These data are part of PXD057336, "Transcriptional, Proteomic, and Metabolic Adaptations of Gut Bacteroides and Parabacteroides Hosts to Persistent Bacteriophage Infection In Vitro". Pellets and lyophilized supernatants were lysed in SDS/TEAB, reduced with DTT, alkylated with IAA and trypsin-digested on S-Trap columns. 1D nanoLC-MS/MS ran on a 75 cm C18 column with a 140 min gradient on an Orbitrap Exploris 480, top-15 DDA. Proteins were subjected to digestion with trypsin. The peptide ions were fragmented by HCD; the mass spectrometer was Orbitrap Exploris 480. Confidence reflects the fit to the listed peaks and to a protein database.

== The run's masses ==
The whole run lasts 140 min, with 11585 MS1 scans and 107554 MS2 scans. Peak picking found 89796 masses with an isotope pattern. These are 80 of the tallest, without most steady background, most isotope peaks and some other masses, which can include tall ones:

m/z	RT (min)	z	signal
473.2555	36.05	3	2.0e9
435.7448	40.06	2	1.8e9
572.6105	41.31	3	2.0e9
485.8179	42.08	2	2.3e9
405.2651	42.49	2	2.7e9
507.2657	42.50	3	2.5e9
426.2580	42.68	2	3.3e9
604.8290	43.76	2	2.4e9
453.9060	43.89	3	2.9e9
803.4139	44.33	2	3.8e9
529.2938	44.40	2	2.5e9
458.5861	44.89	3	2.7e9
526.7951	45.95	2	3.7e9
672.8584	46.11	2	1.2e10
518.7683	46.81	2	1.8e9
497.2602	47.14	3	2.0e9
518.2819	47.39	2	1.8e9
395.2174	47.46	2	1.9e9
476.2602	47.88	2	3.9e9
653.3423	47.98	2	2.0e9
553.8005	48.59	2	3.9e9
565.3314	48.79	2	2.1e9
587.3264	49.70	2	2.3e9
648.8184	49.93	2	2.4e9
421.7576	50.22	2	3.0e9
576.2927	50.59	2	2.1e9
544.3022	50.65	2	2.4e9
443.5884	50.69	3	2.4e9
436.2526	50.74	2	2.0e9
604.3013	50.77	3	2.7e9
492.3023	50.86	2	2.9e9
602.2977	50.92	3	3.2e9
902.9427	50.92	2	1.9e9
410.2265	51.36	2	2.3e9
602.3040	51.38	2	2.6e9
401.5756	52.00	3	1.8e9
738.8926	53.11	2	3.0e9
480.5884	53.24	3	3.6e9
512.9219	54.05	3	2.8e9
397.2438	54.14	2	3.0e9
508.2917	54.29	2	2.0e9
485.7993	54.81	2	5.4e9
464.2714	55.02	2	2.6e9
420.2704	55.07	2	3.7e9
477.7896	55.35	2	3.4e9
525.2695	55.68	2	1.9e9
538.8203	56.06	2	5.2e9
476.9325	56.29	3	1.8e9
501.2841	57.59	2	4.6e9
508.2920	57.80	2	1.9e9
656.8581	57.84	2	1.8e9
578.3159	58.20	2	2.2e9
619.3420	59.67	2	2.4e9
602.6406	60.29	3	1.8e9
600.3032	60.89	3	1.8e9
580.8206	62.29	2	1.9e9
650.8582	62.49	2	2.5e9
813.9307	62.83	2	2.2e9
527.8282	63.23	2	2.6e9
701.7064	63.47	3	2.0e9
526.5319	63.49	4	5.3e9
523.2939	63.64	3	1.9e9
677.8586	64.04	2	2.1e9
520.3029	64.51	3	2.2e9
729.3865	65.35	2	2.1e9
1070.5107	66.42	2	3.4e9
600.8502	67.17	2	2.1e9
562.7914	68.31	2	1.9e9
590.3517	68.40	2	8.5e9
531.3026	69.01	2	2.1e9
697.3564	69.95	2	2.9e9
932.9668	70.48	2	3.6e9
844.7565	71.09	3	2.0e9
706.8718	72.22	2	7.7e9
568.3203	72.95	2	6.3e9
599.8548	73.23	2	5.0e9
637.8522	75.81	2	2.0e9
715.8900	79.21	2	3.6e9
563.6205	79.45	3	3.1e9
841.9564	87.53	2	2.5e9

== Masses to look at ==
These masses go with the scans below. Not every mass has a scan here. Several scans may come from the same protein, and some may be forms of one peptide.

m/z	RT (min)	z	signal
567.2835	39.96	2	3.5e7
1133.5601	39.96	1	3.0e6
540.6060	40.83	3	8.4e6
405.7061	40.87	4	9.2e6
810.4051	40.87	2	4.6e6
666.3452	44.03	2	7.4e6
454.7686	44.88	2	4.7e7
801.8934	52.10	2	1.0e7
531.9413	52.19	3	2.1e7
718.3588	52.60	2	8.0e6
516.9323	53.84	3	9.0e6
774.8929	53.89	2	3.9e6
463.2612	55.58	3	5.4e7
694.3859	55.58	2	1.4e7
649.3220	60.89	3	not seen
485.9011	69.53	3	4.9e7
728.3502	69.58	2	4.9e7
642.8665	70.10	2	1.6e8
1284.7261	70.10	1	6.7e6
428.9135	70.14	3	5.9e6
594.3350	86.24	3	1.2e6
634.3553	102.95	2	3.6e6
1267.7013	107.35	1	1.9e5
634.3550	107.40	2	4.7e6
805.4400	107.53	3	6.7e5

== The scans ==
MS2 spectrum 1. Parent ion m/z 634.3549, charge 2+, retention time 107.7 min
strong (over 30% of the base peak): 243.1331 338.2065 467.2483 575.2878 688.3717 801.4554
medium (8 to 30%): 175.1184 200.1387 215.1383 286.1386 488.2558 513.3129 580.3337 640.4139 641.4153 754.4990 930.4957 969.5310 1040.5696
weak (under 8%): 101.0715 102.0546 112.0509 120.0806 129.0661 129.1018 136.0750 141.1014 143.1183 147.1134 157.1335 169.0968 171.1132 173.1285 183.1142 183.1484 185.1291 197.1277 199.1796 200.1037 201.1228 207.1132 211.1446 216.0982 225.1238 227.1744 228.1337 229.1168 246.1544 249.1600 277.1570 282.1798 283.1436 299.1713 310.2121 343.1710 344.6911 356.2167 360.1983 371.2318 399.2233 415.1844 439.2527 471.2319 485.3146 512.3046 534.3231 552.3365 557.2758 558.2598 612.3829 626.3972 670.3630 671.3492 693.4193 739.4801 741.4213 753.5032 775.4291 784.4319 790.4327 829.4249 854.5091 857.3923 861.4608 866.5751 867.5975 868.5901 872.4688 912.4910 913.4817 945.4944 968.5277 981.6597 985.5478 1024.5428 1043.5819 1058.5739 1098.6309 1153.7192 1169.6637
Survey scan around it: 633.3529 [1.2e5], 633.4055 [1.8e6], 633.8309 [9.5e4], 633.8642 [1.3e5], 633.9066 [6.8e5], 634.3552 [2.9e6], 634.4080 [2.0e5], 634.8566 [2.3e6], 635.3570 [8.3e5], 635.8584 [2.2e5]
Sequence: [-17.0265]-QILEIISQNAR (0.99)
Source protein: AsnC family transcriptional regulator (DW712_13060, A0A139LJE5, Bacteroides intestinalis)
Peak annotations: 175.1184 y1 | 246.1544 y2 | 360.1983 y3 | 488.2558 y4 | 575.2878 y5 | 688.3717 y6 | 344.6911 y6(2+) | 801.4554 y7 | 930.4957 y8 | 1043.5819 y9 | 225.1238 b2 | 338.2065 b3 | 467.2483 b4 | 580.3337 b5 | 693.4193 b6 | 343.1710 y3-NH3 | 471.2319 y4-NH3 | 557.2758 y5-H2O | 558.2598 y5-NH3 | 670.3630 y6-H2O | 671.3492 y6-NH3 | 784.4319 y7-NH3 | 912.4910 y8-H2O | 207.1132 b2-H2O | 197.1277 a2 | 310.2121 a3 | 439.2527 a4 | 552.3365 a5 | 173.1285 int. IS-CO | 183.1142 int. IS-H2O | 199.1796 int. IL-CO | 201.1228 int. IS | 215.1383 int. LE-CO | 216.0982 int. SQ | 227.1744 int. IL | 243.1331 int. LE | 356.2167 int. ILE | 101.0715 Imm-Q | 102.0546 Imm-E
Probable co-eluting peptide: IGDLILPIAAIR, 2+, precursor 632.90. Ions: 171.1132 b2 | 286.1386 b3 | 399.2233 b4 | 512.3046 b5 | 640.4139 y6 | 866.5751 y8

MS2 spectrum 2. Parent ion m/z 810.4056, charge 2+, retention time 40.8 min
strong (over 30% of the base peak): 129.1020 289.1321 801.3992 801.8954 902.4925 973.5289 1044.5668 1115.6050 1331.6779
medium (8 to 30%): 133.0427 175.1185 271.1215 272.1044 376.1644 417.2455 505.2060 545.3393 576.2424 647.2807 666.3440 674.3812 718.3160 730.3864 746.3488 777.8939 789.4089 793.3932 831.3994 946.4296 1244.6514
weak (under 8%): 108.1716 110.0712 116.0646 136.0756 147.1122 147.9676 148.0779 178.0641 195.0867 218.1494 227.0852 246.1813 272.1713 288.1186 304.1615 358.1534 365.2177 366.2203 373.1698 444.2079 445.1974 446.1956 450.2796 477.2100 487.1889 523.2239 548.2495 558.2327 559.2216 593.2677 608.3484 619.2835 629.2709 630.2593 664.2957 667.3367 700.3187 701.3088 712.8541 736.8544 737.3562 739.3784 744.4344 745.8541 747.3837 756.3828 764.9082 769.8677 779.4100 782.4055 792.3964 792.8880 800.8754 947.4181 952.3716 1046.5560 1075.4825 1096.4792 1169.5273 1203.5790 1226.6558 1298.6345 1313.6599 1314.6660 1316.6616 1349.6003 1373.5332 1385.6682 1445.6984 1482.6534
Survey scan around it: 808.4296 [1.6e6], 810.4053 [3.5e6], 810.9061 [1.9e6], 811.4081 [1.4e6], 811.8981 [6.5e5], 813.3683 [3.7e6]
Sequence: C[+57.0215]KSEAAALDEKLER (0.99)
Source protein: V-type ATP synthase subunit D (DW712_18230, A0A139LAP1, Bacteroides intestinalis)
Peak annotations: 175.1185 y1 | 304.1615 y2 | 417.2455 y3 | 545.3393 y4 | 674.3812 y5 | 789.4089 y6 | 902.4925 y7 | 973.5289 y8 | 1044.5668 y9 | 1115.6050 y10 | 1244.6514 y11 | 1331.6779 y12 | 666.3440 y12(2+) | 730.3864 y13(2+) | 289.1321 b2 | 376.1644 b3 | 505.2060 b4 | 576.2424 b5 | 647.2807 b6 | 718.3160 b7 | 831.3994 b8 | 946.4296 b9 | 1316.6616 b12 | 1445.6984 b13 | 1313.6599 y12-H2O | 271.1215 b2-H2O | 272.1044 b2-NH3 | 358.1534 b3-H2O | 558.2327 b5-H2O | 559.2216 b5-NH3 | 629.2709 b6-H2O | 630.2593 b6-NH3 | 1298.6345 b12-H2O | 133.0427 a1 | 477.2100 a4 | 548.2495 a5 | 619.2835 a6 | 801.3992 p-H2O(2+) | 801.8954 p-NH3(2+) | 288.1186 int. SEA | 373.1698 int. DEK | 1314.6660 y12-H2O+i

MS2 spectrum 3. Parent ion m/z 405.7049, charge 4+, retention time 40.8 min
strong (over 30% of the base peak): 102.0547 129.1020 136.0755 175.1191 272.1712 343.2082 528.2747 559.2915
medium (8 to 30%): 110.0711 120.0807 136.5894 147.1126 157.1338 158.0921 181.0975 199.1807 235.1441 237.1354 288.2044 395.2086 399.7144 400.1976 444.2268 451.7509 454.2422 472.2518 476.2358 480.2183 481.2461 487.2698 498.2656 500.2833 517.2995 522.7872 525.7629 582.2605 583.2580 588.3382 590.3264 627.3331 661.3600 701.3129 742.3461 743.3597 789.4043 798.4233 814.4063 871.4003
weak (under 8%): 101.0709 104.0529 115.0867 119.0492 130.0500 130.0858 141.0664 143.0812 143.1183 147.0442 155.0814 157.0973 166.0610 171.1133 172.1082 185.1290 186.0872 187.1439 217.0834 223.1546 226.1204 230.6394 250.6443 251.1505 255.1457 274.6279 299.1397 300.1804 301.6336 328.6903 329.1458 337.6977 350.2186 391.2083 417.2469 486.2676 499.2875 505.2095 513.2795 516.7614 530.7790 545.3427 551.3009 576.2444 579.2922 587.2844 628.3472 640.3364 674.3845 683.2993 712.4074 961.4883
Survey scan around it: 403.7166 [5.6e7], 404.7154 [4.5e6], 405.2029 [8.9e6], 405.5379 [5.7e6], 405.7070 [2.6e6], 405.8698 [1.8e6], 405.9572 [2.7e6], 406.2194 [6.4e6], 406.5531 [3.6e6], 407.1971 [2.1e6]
The same neutral mass as scan 2, at another charge and at about the same time. Shared peaks include that scan's b4, b5, y1, y3, y4, y5 and y6.
Sequence: C[+57.0215]KSEAAALDEKLER (0.90)
Source protein: V-type ATP synthase subunit D (DW712_18230, A0A139LAP1, Bacteroides intestinalis)
Peak annotations: 175.1191 y1 | 417.2469 y3 | 545.3427 y4 | 674.3845 y5 | 337.6977 y5(2+) | 789.4043 y6 | 395.2086 y6(2+) | 451.7509 y7(2+) | 487.2698 y8(2+) | 522.7872 y9(2+) | 505.2095 b4 | 576.2444 b5 | 158.0921 y1-NH3 | 328.6903 y5-H2O(2+) | 102.0547 Imm-E
Probable co-eluting peptide: YVHIGGDEAPR, 3+, precursor 405.20. Ions: 272.1712 y2 | 343.2082 y3 | 400.1976 b3 | 472.2518 y4 | 513.2795 b4 | 814.4063 y8 | 871.4003 b8

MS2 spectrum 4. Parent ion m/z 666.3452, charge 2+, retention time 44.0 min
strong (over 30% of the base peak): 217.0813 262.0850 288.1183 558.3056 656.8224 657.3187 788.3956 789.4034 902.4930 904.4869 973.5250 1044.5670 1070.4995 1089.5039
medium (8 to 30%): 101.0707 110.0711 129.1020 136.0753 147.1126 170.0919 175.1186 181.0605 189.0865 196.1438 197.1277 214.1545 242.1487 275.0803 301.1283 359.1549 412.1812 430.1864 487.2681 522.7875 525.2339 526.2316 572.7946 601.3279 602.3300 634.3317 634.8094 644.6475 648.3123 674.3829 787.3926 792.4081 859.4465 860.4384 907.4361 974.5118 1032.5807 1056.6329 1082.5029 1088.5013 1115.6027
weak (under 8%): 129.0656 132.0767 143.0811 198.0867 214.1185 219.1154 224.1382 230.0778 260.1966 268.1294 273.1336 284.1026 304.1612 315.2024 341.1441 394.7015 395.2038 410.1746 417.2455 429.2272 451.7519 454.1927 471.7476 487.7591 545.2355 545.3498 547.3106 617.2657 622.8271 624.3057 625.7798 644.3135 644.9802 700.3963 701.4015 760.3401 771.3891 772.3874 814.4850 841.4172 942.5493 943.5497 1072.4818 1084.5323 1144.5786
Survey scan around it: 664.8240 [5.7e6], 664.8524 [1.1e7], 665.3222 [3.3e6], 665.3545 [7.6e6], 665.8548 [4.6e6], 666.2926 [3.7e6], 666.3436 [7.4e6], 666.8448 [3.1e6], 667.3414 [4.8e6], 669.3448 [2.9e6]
Relative to scan 3, this peptide measures about 288.11 Da lighter. Recurring here: that scan's y1, y3, y5, y6, y6(2+), y7(2+), y8(2+) and y9(2+).
Sequence: SEAAALDEKLER (0.99)
Source protein: V-type ATP synthase subunit D (DW712_18230, A0A139LAP1, Bacteroides intestinalis)
Peak annotations: 175.1186 y1 | 304.1612 y2 | 417.2455 y3 | 674.3829 y5 | 789.4034 y6 | 395.2038 y6(2+) | 902.4930 y7 | 451.7519 y7(2+) | 973.5250 y8 | 487.2681 y8(2+) | 1044.5670 y9 | 522.7875 y9(2+) | 1115.6027 y10 | 558.3056 y10(2+) | 622.8271 y11(2+) | 217.0813 b2 | 288.1183 b3 | 359.1549 b4 | 772.3874 y6-NH3 | 341.1441 b4-H2O | 412.1812 b5-H2O | 189.0865 a2 | 214.1185 int. AAA

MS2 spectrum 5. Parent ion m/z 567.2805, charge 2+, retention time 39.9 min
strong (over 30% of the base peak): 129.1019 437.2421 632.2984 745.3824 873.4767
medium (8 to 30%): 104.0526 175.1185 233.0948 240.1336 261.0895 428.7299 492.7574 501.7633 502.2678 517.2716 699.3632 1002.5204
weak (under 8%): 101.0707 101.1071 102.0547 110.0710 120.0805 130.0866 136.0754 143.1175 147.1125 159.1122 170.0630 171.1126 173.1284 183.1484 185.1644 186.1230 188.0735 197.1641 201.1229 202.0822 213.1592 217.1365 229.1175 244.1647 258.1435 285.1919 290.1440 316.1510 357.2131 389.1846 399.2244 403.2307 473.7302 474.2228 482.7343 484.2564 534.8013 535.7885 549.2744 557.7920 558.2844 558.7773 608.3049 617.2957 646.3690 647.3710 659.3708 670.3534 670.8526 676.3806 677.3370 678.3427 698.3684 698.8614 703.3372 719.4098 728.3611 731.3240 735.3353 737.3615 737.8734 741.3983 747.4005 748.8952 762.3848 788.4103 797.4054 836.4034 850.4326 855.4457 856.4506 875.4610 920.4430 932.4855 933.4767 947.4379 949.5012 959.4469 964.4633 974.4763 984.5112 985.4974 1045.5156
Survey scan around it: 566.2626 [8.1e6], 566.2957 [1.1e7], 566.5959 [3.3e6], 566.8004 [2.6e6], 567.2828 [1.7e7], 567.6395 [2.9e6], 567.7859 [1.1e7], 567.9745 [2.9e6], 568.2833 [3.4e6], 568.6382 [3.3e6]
Sequence: MEKIDNLDR (0.90)
Source protein: AsnC family transcriptional regulator (DW712_13060, A0A139LJE5, Bacteroides intestinalis)
Peak annotations: 175.1185 y1 | 290.1440 y2 | 403.2307 y3 | 517.2716 y4 | 632.2984 y5 | 745.3824 y6 | 873.4767 y7 | 437.2421 y7(2+) | 1002.5204 y8 | 501.7633 y8(2+) | 261.0895 b2 | 389.1846 b3 | 502.2678 b4 | 617.2957 b5 | 959.4469 b8 | 728.3611 y6-NH3 | 856.4506 y7-NH3 | 428.7299 y7-NH3(2+) | 984.5112 y8-H2O | 985.4974 y8-NH3 | 492.7574 y8-H2O(2+) | 484.2564 b4-H2O | 233.0948 a2 | 201.1229 int. ID-CO | 229.1175 int. ID | 240.1336 int. EK-H2O | 258.1435 int. EK | 357.2131 int. KID | 101.1071 Imm-K | 102.0547 Imm-E | 104.0526 Imm-M
Probable co-eluting peptide: KVSVEIAGEEGKETPK, 3+, precursor 567.64. Ions: 147.1125 y1 | 244.1647 y2 | 659.3708 y6 | 788.4103 y7 | 974.4763 y9 | 1045.5156 y10

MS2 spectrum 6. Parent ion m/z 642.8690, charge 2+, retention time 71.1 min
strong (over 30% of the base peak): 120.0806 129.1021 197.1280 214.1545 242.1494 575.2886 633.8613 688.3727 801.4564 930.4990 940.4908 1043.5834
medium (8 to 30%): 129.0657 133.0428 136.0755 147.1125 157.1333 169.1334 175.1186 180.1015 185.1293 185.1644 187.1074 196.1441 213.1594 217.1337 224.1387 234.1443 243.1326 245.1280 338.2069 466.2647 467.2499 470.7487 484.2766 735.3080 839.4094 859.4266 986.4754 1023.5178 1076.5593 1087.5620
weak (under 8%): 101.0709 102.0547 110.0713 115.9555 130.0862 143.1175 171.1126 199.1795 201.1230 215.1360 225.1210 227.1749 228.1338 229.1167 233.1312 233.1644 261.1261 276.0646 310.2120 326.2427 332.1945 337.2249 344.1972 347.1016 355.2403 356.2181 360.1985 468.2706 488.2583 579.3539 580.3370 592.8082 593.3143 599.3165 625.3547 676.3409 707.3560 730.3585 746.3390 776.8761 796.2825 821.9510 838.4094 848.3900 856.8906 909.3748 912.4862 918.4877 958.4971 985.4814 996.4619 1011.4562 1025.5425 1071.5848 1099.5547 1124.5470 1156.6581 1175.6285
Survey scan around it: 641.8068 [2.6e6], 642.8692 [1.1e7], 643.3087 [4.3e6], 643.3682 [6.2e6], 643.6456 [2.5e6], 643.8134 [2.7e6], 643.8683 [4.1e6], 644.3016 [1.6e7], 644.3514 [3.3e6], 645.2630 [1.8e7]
Relative to scan 1, this peptide measures about 17.03 Da heavier. Shared peaks include that scan's y1, y3, y4, y5, y6, y7, y8 and y9. Moved by the same mass: scan 1's b2 to 242.1494, b4 to 484.2766.
Sequence: QILEIISQNAR (0.99)
Source protein: AsnC family transcriptional regulator (DW712_13060, A0A139LJE5, Bacteroides intestinalis)
Peak annotations: 175.1186 y1 | 360.1985 y3 | 488.2583 y4 | 575.2886 y5 | 688.3727 y6 | 801.4564 y7 | 930.4990 y8 | 1043.5834 y9 | 1156.6581 y10 | 242.1494 b2 | 484.2766 b4 | 912.4862 y8-H2O | 224.1387 b2-H2O | 225.1210 b2-NH3 | 337.2249 b3-H2O | 338.2069 b3-NH3 | 466.2647 b4-H2O | 467.2499 b4-NH3 | 579.3539 b5-H2O | 580.3370 b5-NH3 | 101.0709 a1 | 214.1545 a2 | 633.8613 p-H2O(2+) | 199.1795 int. IL-CO | 201.1230 int. IS | 227.1749 int. IL | 243.1326 int. LE | 356.2181 int. ILE | 102.0547 Imm-E
Probable co-eluting peptide: VPFPLMHIDSK, 2+, precursor 642.35. Ions: 147.1125 y1 | 197.1280 b2 | 234.1443 y2 | 344.1972 b3 | 599.3165 y5 | 730.3585 y6 | 940.4908 y8 | 1087.5620 y9

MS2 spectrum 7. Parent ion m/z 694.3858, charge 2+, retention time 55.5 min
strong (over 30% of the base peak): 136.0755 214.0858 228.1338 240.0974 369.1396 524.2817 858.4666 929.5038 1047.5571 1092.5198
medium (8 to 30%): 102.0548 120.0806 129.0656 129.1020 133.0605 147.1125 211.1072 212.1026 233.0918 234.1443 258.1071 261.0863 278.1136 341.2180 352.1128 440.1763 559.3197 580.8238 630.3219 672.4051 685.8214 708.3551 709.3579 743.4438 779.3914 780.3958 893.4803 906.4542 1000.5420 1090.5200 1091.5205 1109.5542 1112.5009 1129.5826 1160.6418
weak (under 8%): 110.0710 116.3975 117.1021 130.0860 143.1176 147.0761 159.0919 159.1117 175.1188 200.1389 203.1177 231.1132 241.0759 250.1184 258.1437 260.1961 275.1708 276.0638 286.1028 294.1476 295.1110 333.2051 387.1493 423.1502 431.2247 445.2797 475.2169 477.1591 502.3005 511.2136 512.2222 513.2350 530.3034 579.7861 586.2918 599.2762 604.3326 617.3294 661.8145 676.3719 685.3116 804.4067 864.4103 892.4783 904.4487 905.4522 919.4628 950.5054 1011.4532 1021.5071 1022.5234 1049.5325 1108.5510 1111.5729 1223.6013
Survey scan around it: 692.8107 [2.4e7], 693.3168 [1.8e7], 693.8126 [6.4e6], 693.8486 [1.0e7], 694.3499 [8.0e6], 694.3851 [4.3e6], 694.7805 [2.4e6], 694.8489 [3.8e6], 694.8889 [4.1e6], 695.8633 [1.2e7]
Sequence: VQIPGYQDALRK (0.90)
Source protein: V-type ATP synthase subunit D (DW712_18230, A0A139LAP1, Bacteroides intestinalis)
Peak annotations: 147.1125 y1 | 893.4803 y7 | 950.5054 y8 | 1047.5571 y9 | 524.2817 y9(2+) | 1160.6418 y10 | 580.8238 y10(2+) | 228.1338 b2 | 341.2180 b3 | 129.1020 y1-H2O | 130.0860 y1-NH3 | 211.1072 b2-NH3 | 200.1389 a2 | 431.2247 int. IPGY | 136.0755 Imm-Y
Probable co-eluting peptide: EQEAADALNNAIK, 2+, precursor 693.85. Ions: 258.1071 b2 | 260.1961 y2 | 387.1493 b3 | 445.2797 y4 | 559.3197 y5 | 672.4051 y6 | 743.4438 y7 | 858.4666 y8 | 929.5038 y9 | 1000.5420 y10 | 1129.5826 y11

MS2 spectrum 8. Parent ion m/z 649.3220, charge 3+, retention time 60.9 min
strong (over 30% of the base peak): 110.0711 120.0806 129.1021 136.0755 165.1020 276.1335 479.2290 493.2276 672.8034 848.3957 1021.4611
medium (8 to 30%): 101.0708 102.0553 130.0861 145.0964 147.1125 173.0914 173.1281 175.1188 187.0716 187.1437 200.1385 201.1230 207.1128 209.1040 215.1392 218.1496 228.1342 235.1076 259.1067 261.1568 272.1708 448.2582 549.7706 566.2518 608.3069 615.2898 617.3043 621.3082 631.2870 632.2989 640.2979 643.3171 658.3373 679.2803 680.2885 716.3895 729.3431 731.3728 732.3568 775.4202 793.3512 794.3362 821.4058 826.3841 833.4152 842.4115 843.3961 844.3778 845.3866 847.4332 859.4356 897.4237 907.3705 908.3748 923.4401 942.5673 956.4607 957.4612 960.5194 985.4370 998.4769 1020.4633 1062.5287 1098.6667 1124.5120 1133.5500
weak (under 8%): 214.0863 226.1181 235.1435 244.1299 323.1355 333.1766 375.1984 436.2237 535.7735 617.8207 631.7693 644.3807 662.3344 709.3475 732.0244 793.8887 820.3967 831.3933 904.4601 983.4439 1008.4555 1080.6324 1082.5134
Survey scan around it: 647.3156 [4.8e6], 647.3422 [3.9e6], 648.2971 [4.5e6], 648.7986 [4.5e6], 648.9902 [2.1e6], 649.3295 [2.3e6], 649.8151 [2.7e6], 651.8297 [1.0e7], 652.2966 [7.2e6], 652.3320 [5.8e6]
Sequence: VYARDNEHLMDLLNNK as its M+1 isotope (0.99)
Source protein: AsnC family transcriptional regulator (DW712_13060, A0A139LJE5, Bacteroides intestinalis)
Peak annotations: 147.1125 y1 | 261.1568 y2 | 375.1984 y3 | 716.3895 y6 | 847.4332 y7 | 960.5194 y8 | 923.4401 y15(2+) | 848.3957 b7 | 985.4370 b8 | 493.2276 b8(2+) | 549.7706 b9(2+) | 615.2898 b10(2+) | 672.8034 b11(2+) | 729.3431 b12(2+) | 129.1021 y1-H2O | 130.0861 y1-NH3 | 244.1299 y2-NH3 | 235.1435 a2 | 820.3967 a7 | 643.3171 p-NH3(3+) | 102.0553 Imm-E | 110.0711 Imm-H | 136.0755 Imm-Y | 821.4058 a7+i

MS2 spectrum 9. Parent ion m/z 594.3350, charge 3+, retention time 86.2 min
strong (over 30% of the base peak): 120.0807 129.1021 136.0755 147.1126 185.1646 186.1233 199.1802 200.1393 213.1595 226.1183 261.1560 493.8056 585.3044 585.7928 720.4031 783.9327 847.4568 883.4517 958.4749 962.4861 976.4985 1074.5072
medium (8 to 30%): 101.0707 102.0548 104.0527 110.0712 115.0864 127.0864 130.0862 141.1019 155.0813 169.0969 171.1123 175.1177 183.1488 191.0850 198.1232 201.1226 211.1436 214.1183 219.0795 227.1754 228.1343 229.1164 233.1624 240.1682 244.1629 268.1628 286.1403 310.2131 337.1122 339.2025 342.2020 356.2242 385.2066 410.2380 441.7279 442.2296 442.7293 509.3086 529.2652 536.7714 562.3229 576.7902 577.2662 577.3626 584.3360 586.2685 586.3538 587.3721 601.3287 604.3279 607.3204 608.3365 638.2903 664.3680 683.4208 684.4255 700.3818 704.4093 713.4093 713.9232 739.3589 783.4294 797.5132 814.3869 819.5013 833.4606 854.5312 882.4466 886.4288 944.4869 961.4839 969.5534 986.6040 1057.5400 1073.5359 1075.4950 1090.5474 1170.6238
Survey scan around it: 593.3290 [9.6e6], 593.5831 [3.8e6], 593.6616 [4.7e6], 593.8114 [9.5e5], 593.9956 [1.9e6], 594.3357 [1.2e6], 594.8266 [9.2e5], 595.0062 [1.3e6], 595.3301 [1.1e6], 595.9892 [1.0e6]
Sequence: LIDLGVIVGSGYHVNPK (0.90)
Source protein: AsnC family transcriptional regulator (DW712_13060, A0A139LJE5, Bacteroides intestinalis)
Peak annotations: 147.1126 y1 | 244.1629 y2 | 958.4749 y9 | 1057.5400 y10 | 1170.6238 y11 | 720.4031 y14(2+) | 227.1754 b2 | 342.2020 b3 | 129.1021 y1-H2O | 130.0862 y1-NH3 | 199.1802 a2 | 110.0712 Imm-H | 136.0755 Imm-Y

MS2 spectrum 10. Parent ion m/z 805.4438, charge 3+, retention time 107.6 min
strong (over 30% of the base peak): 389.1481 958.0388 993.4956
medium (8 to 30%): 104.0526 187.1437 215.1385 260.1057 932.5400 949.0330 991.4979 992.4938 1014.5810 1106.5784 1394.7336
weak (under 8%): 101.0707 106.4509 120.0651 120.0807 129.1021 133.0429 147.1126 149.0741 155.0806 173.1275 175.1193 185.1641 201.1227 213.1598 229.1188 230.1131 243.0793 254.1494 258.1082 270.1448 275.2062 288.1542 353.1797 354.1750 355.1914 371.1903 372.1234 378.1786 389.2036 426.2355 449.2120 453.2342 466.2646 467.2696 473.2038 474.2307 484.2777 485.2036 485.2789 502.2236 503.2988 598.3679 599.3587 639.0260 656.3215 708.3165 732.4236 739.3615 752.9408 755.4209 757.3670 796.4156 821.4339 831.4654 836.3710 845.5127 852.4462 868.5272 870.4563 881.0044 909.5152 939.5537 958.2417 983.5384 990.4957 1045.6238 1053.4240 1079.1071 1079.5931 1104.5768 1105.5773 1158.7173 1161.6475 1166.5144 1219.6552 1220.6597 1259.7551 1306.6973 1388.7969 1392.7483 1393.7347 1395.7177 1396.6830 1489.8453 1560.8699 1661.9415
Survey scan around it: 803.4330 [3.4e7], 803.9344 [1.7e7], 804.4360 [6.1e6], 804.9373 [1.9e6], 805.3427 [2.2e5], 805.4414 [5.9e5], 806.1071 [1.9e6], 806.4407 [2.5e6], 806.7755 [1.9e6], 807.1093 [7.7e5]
Sequence: MQEIPGVVATETLISLEQSIKK (0.99)
Source protein: a variant or close relative of AsnC family transcriptional regulator (DW712_13060, A0A139LJE5, Bacteroides intestinalis)
Peak annotations: 147.1126 y1 | 275.2062 y2 | 732.4236 y6 | 845.5127 y7 | 932.5400 y8 | 1045.6238 y9 | 1158.7173 y10 | 1259.7551 y11 | 1388.7969 y12 | 1489.8453 y13 | 1560.8699 y14 | 260.1057 b2 | 389.1481 b3 | 129.1021 y1-H2O | 243.0793 b2-NH3 | 372.1234 b3-NH3 | 485.2036 b4-NH3 | 254.1494 int. PGV | 353.1797 int. QEI-H2O | 371.1903 int. QEI | 101.0707 Imm-Q | 104.0526 Imm-M
Probable co-eluting peptide: QIADEAMDAAAC[+57.0215]IGC[+57.0215]GAC[+57.0215]VAAC[+57.0215]K, 3+, precursor 805.01. Ions: 378.1786 y3 | 708.3165 y6 | 836.3710 y8 | 1053.4240 y10 | 1166.5144 y11

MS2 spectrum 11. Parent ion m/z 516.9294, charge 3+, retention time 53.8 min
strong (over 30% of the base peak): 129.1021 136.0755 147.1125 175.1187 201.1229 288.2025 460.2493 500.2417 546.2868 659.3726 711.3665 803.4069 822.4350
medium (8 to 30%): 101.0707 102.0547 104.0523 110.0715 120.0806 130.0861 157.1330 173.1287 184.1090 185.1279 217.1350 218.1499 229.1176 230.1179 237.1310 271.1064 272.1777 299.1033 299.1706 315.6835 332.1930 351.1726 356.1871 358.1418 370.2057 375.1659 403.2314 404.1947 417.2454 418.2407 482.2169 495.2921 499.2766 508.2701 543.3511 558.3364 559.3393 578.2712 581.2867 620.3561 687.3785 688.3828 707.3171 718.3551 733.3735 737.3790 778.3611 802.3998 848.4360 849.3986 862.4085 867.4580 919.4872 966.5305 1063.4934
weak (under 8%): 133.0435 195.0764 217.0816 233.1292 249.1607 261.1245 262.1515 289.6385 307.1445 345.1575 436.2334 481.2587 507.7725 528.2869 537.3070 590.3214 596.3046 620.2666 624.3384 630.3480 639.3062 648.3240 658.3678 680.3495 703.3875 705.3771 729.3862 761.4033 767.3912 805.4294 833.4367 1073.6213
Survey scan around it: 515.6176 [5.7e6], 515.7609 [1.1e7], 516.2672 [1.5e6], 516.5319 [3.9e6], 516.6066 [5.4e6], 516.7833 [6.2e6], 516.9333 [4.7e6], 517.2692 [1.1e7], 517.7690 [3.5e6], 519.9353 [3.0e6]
Sequence: IPFKDVAAEC[+57.0215]GVSR (0.90)
Source protein: AsnC family transcriptional regulator (DW712_13060, A0A139LJE5, Bacteroides intestinalis)
Peak annotations: 175.1187 y1 | 262.1515 y2 | 418.2407 y4 | 578.2712 y5 | 289.6385 y5(2+) | 707.3171 y6 | 778.3611 y7 | 849.3986 y8 | 1063.4934 y10 | 596.3046 y11(2+) | 718.3551 y13(2+) | 345.1575 y6-H2O(2+) | 102.0547 Imm-E | 120.0806 Imm-F | 133.0435 Imm-C(cam)

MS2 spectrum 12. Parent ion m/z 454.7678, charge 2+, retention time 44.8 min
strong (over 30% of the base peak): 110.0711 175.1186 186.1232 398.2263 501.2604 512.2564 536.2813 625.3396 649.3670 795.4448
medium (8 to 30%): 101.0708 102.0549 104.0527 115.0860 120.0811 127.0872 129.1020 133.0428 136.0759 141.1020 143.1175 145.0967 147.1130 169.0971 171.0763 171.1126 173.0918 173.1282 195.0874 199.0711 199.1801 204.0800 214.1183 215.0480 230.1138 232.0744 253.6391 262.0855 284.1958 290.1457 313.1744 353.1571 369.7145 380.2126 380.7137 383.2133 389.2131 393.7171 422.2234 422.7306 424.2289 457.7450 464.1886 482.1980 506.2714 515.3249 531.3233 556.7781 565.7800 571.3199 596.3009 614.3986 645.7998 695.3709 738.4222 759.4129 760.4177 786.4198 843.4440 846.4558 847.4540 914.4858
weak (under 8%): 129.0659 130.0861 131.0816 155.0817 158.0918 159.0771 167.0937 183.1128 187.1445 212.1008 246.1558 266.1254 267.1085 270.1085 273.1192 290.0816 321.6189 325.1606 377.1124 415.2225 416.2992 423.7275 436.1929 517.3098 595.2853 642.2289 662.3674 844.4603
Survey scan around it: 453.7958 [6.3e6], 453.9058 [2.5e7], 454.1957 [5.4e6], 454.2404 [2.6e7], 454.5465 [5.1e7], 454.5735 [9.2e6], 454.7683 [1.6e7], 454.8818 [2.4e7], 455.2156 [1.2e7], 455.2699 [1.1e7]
Sequence: LGLLEHAR (0.99)
Source protein: V-type ATP synthase subunit D (DW712_18230, A0A139LAP1, Bacteroides intestinalis)
Peak annotations: 175.1186 y1 | 246.1558 y2 | 383.2133 y3 | 512.2564 y4 | 625.3396 y5 | 313.1744 y5(2+) | 738.4222 y6 | 369.7145 y6(2+) | 795.4448 y7 | 398.2263 y7(2+) | 171.1126 b2 | 284.1958 b3 | 158.0918 y1-NH3 | 143.1175 a2 | 102.0549 Imm-E | 110.0711 Imm-H
Probable co-eluting peptide: AC[+57.0215]ESAGHIFVDR, 3+, precursor 454.55. Ions: 232.0744 b2 | 290.1457 y2 | 389.2131 y3 | 536.2813 y4 | 649.3670 y5 | 786.4198 y6 | 843.4440 y7 | 914.4858 y8

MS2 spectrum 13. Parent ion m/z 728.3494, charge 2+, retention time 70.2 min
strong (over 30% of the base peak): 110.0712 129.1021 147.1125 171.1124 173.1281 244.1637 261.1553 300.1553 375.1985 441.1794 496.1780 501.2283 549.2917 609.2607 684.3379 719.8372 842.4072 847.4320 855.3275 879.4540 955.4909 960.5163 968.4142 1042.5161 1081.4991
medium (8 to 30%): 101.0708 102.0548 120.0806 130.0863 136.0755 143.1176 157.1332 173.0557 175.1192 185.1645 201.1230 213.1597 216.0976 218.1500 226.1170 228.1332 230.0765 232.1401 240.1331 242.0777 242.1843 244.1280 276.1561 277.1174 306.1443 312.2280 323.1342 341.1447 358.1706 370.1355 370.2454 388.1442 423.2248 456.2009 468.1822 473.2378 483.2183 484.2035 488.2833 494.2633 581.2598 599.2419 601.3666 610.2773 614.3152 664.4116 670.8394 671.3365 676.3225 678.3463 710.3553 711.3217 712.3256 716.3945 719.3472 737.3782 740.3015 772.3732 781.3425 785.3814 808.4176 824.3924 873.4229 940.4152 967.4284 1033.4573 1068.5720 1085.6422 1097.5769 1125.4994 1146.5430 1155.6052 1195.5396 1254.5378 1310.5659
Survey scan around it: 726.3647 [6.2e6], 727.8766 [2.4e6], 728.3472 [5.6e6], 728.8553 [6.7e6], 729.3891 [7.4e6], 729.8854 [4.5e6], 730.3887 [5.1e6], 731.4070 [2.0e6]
Sequence: DNEHLMDLLNNK (0.99)
Source protein: AsnC family transcriptional regulator (DW712_13060, A0A139LJE5, Bacteroides intestinalis)
Peak annotations: 147.1125 y1 | 261.1553 y2 | 375.1985 y3 | 488.2833 y4 | 601.3666 y5 | 716.3945 y6 | 847.4320 y7 | 960.5163 y8 | 1097.5769 y9 | 549.2917 y9(2+) | 670.8394 y11(2+) | 230.0765 b2 | 496.1780 b4 | 609.2607 b5 | 740.3015 b6 | 855.3275 b7 | 968.4142 b8 | 1081.4991 b9 | 1195.5396 b10 | 129.1021 y1-H2O | 130.0863 y1-NH3 | 244.1280 y2-NH3 | 358.1706 y3-NH3 | 468.1822 a4 | 940.4152 a8 | 719.3472 p-H2O(2+) | 719.8372 p-NH3(2+) | 102.0548 Imm-E | 110.0712 Imm-H | 671.3365 y11(2+)+i

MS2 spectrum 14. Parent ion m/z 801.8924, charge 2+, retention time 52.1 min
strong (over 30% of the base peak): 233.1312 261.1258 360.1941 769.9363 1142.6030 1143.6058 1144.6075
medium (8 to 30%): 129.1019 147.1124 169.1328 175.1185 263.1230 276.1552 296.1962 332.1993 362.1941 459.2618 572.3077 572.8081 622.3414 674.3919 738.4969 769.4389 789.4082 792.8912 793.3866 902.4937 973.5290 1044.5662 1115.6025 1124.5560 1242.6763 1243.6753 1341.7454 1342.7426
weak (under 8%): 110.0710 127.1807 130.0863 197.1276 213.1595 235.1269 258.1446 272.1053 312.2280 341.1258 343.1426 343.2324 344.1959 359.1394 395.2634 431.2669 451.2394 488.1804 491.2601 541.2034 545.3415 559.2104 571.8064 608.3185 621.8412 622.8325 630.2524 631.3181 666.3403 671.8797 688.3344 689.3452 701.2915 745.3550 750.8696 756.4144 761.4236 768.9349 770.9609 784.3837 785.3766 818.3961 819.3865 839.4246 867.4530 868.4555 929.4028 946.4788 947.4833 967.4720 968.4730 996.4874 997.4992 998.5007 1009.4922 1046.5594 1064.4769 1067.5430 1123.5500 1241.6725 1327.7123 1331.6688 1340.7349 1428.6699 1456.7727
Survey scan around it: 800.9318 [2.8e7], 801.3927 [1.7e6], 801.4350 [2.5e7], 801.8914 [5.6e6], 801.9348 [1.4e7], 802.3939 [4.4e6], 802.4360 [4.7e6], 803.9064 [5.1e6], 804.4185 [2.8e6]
Compared with scan 3, the neutral mass is about 17.02 Da lighter. The peaks in common include scan 3's y1, y4 and y6. Moved by the same mass: scan 3's b4 to 488.1804, b5 to 559.2104.
Sequence: C[+39.9949]KSEAAALDEKLER (0.75)
Source protein: V-type ATP synthase subunit D (DW712_18230, A0A139LAP1, Bacteroides intestinalis), if the peptide is right
Peak annotations: 175.1185 y1 | 545.3415 y4 | 789.4082 y6 | 902.4937 y7 | 973.5290 y8 | 1044.5662 y9 | 1115.6025 y10 | 622.8325 y11(2+) | 1331.6688 y12 | 666.3403 y12(2+) | 272.1053 b2 | 359.1394 b3 | 488.1804 b4 | 559.2104 b5 | 630.2524 b6 | 701.2915 b7 | 929.4028 b9 | 1428.6699 b13 | 341.1258 b3-H2O | 541.2034 b5-H2O | 792.8912 p-H2O(2+) | 793.3866 p-NH3(2+)

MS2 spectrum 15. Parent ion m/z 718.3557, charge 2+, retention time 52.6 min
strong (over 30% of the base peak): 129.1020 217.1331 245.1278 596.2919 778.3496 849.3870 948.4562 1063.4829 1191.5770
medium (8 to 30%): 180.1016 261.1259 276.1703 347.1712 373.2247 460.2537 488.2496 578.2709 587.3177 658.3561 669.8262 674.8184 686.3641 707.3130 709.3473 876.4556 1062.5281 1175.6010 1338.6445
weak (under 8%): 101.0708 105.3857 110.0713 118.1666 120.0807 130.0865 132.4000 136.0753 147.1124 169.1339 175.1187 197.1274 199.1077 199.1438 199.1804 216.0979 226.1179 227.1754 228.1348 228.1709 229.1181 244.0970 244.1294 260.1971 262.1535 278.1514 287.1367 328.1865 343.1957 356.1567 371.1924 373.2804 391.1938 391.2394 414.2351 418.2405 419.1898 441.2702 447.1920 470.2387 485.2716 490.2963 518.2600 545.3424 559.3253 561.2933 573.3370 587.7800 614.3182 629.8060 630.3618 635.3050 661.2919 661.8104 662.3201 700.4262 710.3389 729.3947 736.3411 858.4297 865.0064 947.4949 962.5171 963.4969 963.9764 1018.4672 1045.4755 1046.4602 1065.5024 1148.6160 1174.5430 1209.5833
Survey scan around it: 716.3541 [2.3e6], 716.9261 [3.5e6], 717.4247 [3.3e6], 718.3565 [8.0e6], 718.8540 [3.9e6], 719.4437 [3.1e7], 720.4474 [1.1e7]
Against scan 11, the neutral mass is about 113.07 Da lighter. Shared peaks include that scan's y2, y4, y5, y6, y7, y8, y10 and y11(2+).
Sequence: PFKDVAAEC[+57.0215]GVSR (0.99)
Source protein: AsnC family transcriptional regulator (DW712_13060, A0A139LJE5, Bacteroides intestinalis)
Peak annotations: 175.1187 y1 | 262.1535 y2 | 418.2405 y4 | 578.2709 y5 | 707.3130 y6 | 778.3496 y7 | 849.3870 y8 | 948.4562 y9 | 1063.4829 y10 | 1191.5770 y11 | 596.2919 y11(2+) | 1338.6445 y12 | 669.8262 y12(2+) | 245.1278 b2 | 373.2247 b3 | 488.2496 b4 | 587.3177 b5 | 658.3561 b6 | 729.3947 b7 | 858.4297 b8 | 1018.4672 b9 | 587.7800 b11(2+) | 1045.4755 y10-H2O | 1046.4602 y10-NH3 | 470.2387 b4-H2O | 217.1331 a2 | 460.2537 a4 | 559.3253 a5 | 630.3618 a6 | 709.3473 p-H2O(2+) | 244.1294 int. KD | 276.1703 int. FK | 343.1957 int. KDV | 371.1924 int. VAAE | 391.1938 int. FKD | 414.2351 int. KDVA | 120.0807 Imm-F

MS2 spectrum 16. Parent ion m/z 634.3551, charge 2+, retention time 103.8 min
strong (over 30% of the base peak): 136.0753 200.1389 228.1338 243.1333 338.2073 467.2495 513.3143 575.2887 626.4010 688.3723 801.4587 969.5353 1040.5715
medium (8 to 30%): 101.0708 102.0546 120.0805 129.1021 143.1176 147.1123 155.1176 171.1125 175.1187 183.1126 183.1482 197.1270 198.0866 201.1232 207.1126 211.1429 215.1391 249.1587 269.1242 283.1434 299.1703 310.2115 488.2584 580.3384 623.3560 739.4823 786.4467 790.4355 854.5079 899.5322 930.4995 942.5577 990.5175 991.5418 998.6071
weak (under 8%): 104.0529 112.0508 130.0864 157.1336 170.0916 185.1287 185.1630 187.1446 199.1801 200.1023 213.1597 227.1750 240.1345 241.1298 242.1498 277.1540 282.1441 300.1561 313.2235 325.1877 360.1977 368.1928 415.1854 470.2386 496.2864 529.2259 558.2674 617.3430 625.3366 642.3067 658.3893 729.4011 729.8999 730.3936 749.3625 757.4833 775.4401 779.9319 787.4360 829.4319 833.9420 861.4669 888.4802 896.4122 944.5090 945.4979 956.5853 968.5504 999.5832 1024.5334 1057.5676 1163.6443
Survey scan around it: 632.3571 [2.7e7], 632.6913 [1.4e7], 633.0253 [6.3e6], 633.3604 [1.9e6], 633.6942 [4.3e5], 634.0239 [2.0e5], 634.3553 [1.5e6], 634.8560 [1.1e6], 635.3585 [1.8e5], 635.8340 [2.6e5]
Sequence: NLADDILPQLR (0.90)
Source protein: Tetratricopeptide repeat protein (DWX27_16610, A0A412P5Y6, Bacteroides intestinalis)
Peak annotations: 175.1187 y1 | 513.3143 y4 | 626.4010 y5 | 739.4823 y6 | 854.5079 y7 | 969.5353 y8 | 1040.5715 y9 | 228.1338 b2 | 299.1703 b3 | 529.2259 b5 | 642.3067 b6 | 496.2864 y4-NH3 | 282.1441 b3-NH3 | 200.1389 a2 | 300.1561 int. LAD | 101.0708 Imm-Q

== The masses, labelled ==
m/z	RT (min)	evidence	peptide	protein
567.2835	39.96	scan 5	MEKIDNLDR	AsnC family transcriptional regulator (A0A139LJE5)
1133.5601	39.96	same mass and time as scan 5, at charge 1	MEKIDNLDR	AsnC family transcriptional regulator (A0A139LJE5)
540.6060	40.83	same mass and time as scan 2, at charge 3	C[+57.0215]KSEAAALDEKLER	V-type ATP synthase subunit D (A0A139LAP1)
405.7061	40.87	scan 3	C[+57.0215]KSEAAALDEKLER	V-type ATP synthase subunit D (A0A139LAP1)
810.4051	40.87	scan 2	C[+57.0215]KSEAAALDEKLER	V-type ATP synthase subunit D (A0A139LAP1)
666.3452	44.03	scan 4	SEAAALDEKLER	V-type ATP synthase subunit D (A0A139LAP1)
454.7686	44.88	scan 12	LGLLEHAR	V-type ATP synthase subunit D (A0A139LAP1)
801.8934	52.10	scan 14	C[+39.9949]KSEAAALDEKLER (uncertain)	V-type ATP synthase subunit D (A0A139LAP1), if the peptide is right
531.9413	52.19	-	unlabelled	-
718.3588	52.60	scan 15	PFKDVAAEC[+57.0215]GVSR	AsnC family transcriptional regulator (A0A139LJE5)
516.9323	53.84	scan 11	IPFKDVAAEC[+57.0215]GVSR	AsnC family transcriptional regulator (A0A139LJE5)
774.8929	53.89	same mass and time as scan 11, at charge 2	IPFKDVAAEC[+57.0215]GVSR	AsnC family transcriptional regulator (A0A139LJE5)
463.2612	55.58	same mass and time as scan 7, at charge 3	VQIPGYQDALRK	V-type ATP synthase subunit D (A0A139LAP1)
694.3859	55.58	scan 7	VQIPGYQDALRK	V-type ATP synthase subunit D (A0A139LAP1)
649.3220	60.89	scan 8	VYARDNEHLMDLLNNK as its M+1 isotope	AsnC family transcriptional regulator (A0A139LJE5)
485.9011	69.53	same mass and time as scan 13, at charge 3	DNEHLMDLLNNK	AsnC family transcriptional regulator (A0A139LJE5)
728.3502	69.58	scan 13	DNEHLMDLLNNK	AsnC family transcriptional regulator (A0A139LJE5)
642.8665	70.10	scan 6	QILEIISQNAR	AsnC family transcriptional regulator (A0A139LJE5)
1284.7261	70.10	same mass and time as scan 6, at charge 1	QILEIISQNAR	AsnC family transcriptional regulator (A0A139LJE5)
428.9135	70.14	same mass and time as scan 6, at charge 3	QILEIISQNAR	AsnC family transcriptional regulator (A0A139LJE5)
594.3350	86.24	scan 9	LIDLGVIVGSGYHVNPK	AsnC family transcriptional regulator (A0A139LJE5)
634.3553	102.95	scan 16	NLADDILPQLR	Tetratricopeptide repeat protein (A0A412P5Y6)
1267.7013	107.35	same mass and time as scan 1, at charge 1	[-17.0265]-QILEIISQNAR	AsnC family transcriptional regulator (A0A139LJE5)
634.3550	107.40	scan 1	[-17.0265]-QILEIISQNAR	AsnC family transcriptional regulator (A0A139LJE5)
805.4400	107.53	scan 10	MQEIPGVVATETLISLEQSIKK	a variant or close relative of AsnC family transcriptional regulator (A0A139LJE5)

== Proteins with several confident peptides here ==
- Scans 1, 5, 6, 8, 9, 10, 11, 13 and 15: 8 peptides of AsnC family transcriptional regulator (DW712_13060, A0A139LJE5, Bacteroides intestinalis) or of its close relatives.
- Scans 2, 3, 4, 7 and 12: 4 peptides of V-type ATP synthase subunit D (DW712_18230, A0A139LAP1, Bacteroides intestinalis). These scans cover residues 43-56, 139-146 and 159-170 of its 201 residues. Scan 14 may belong here too.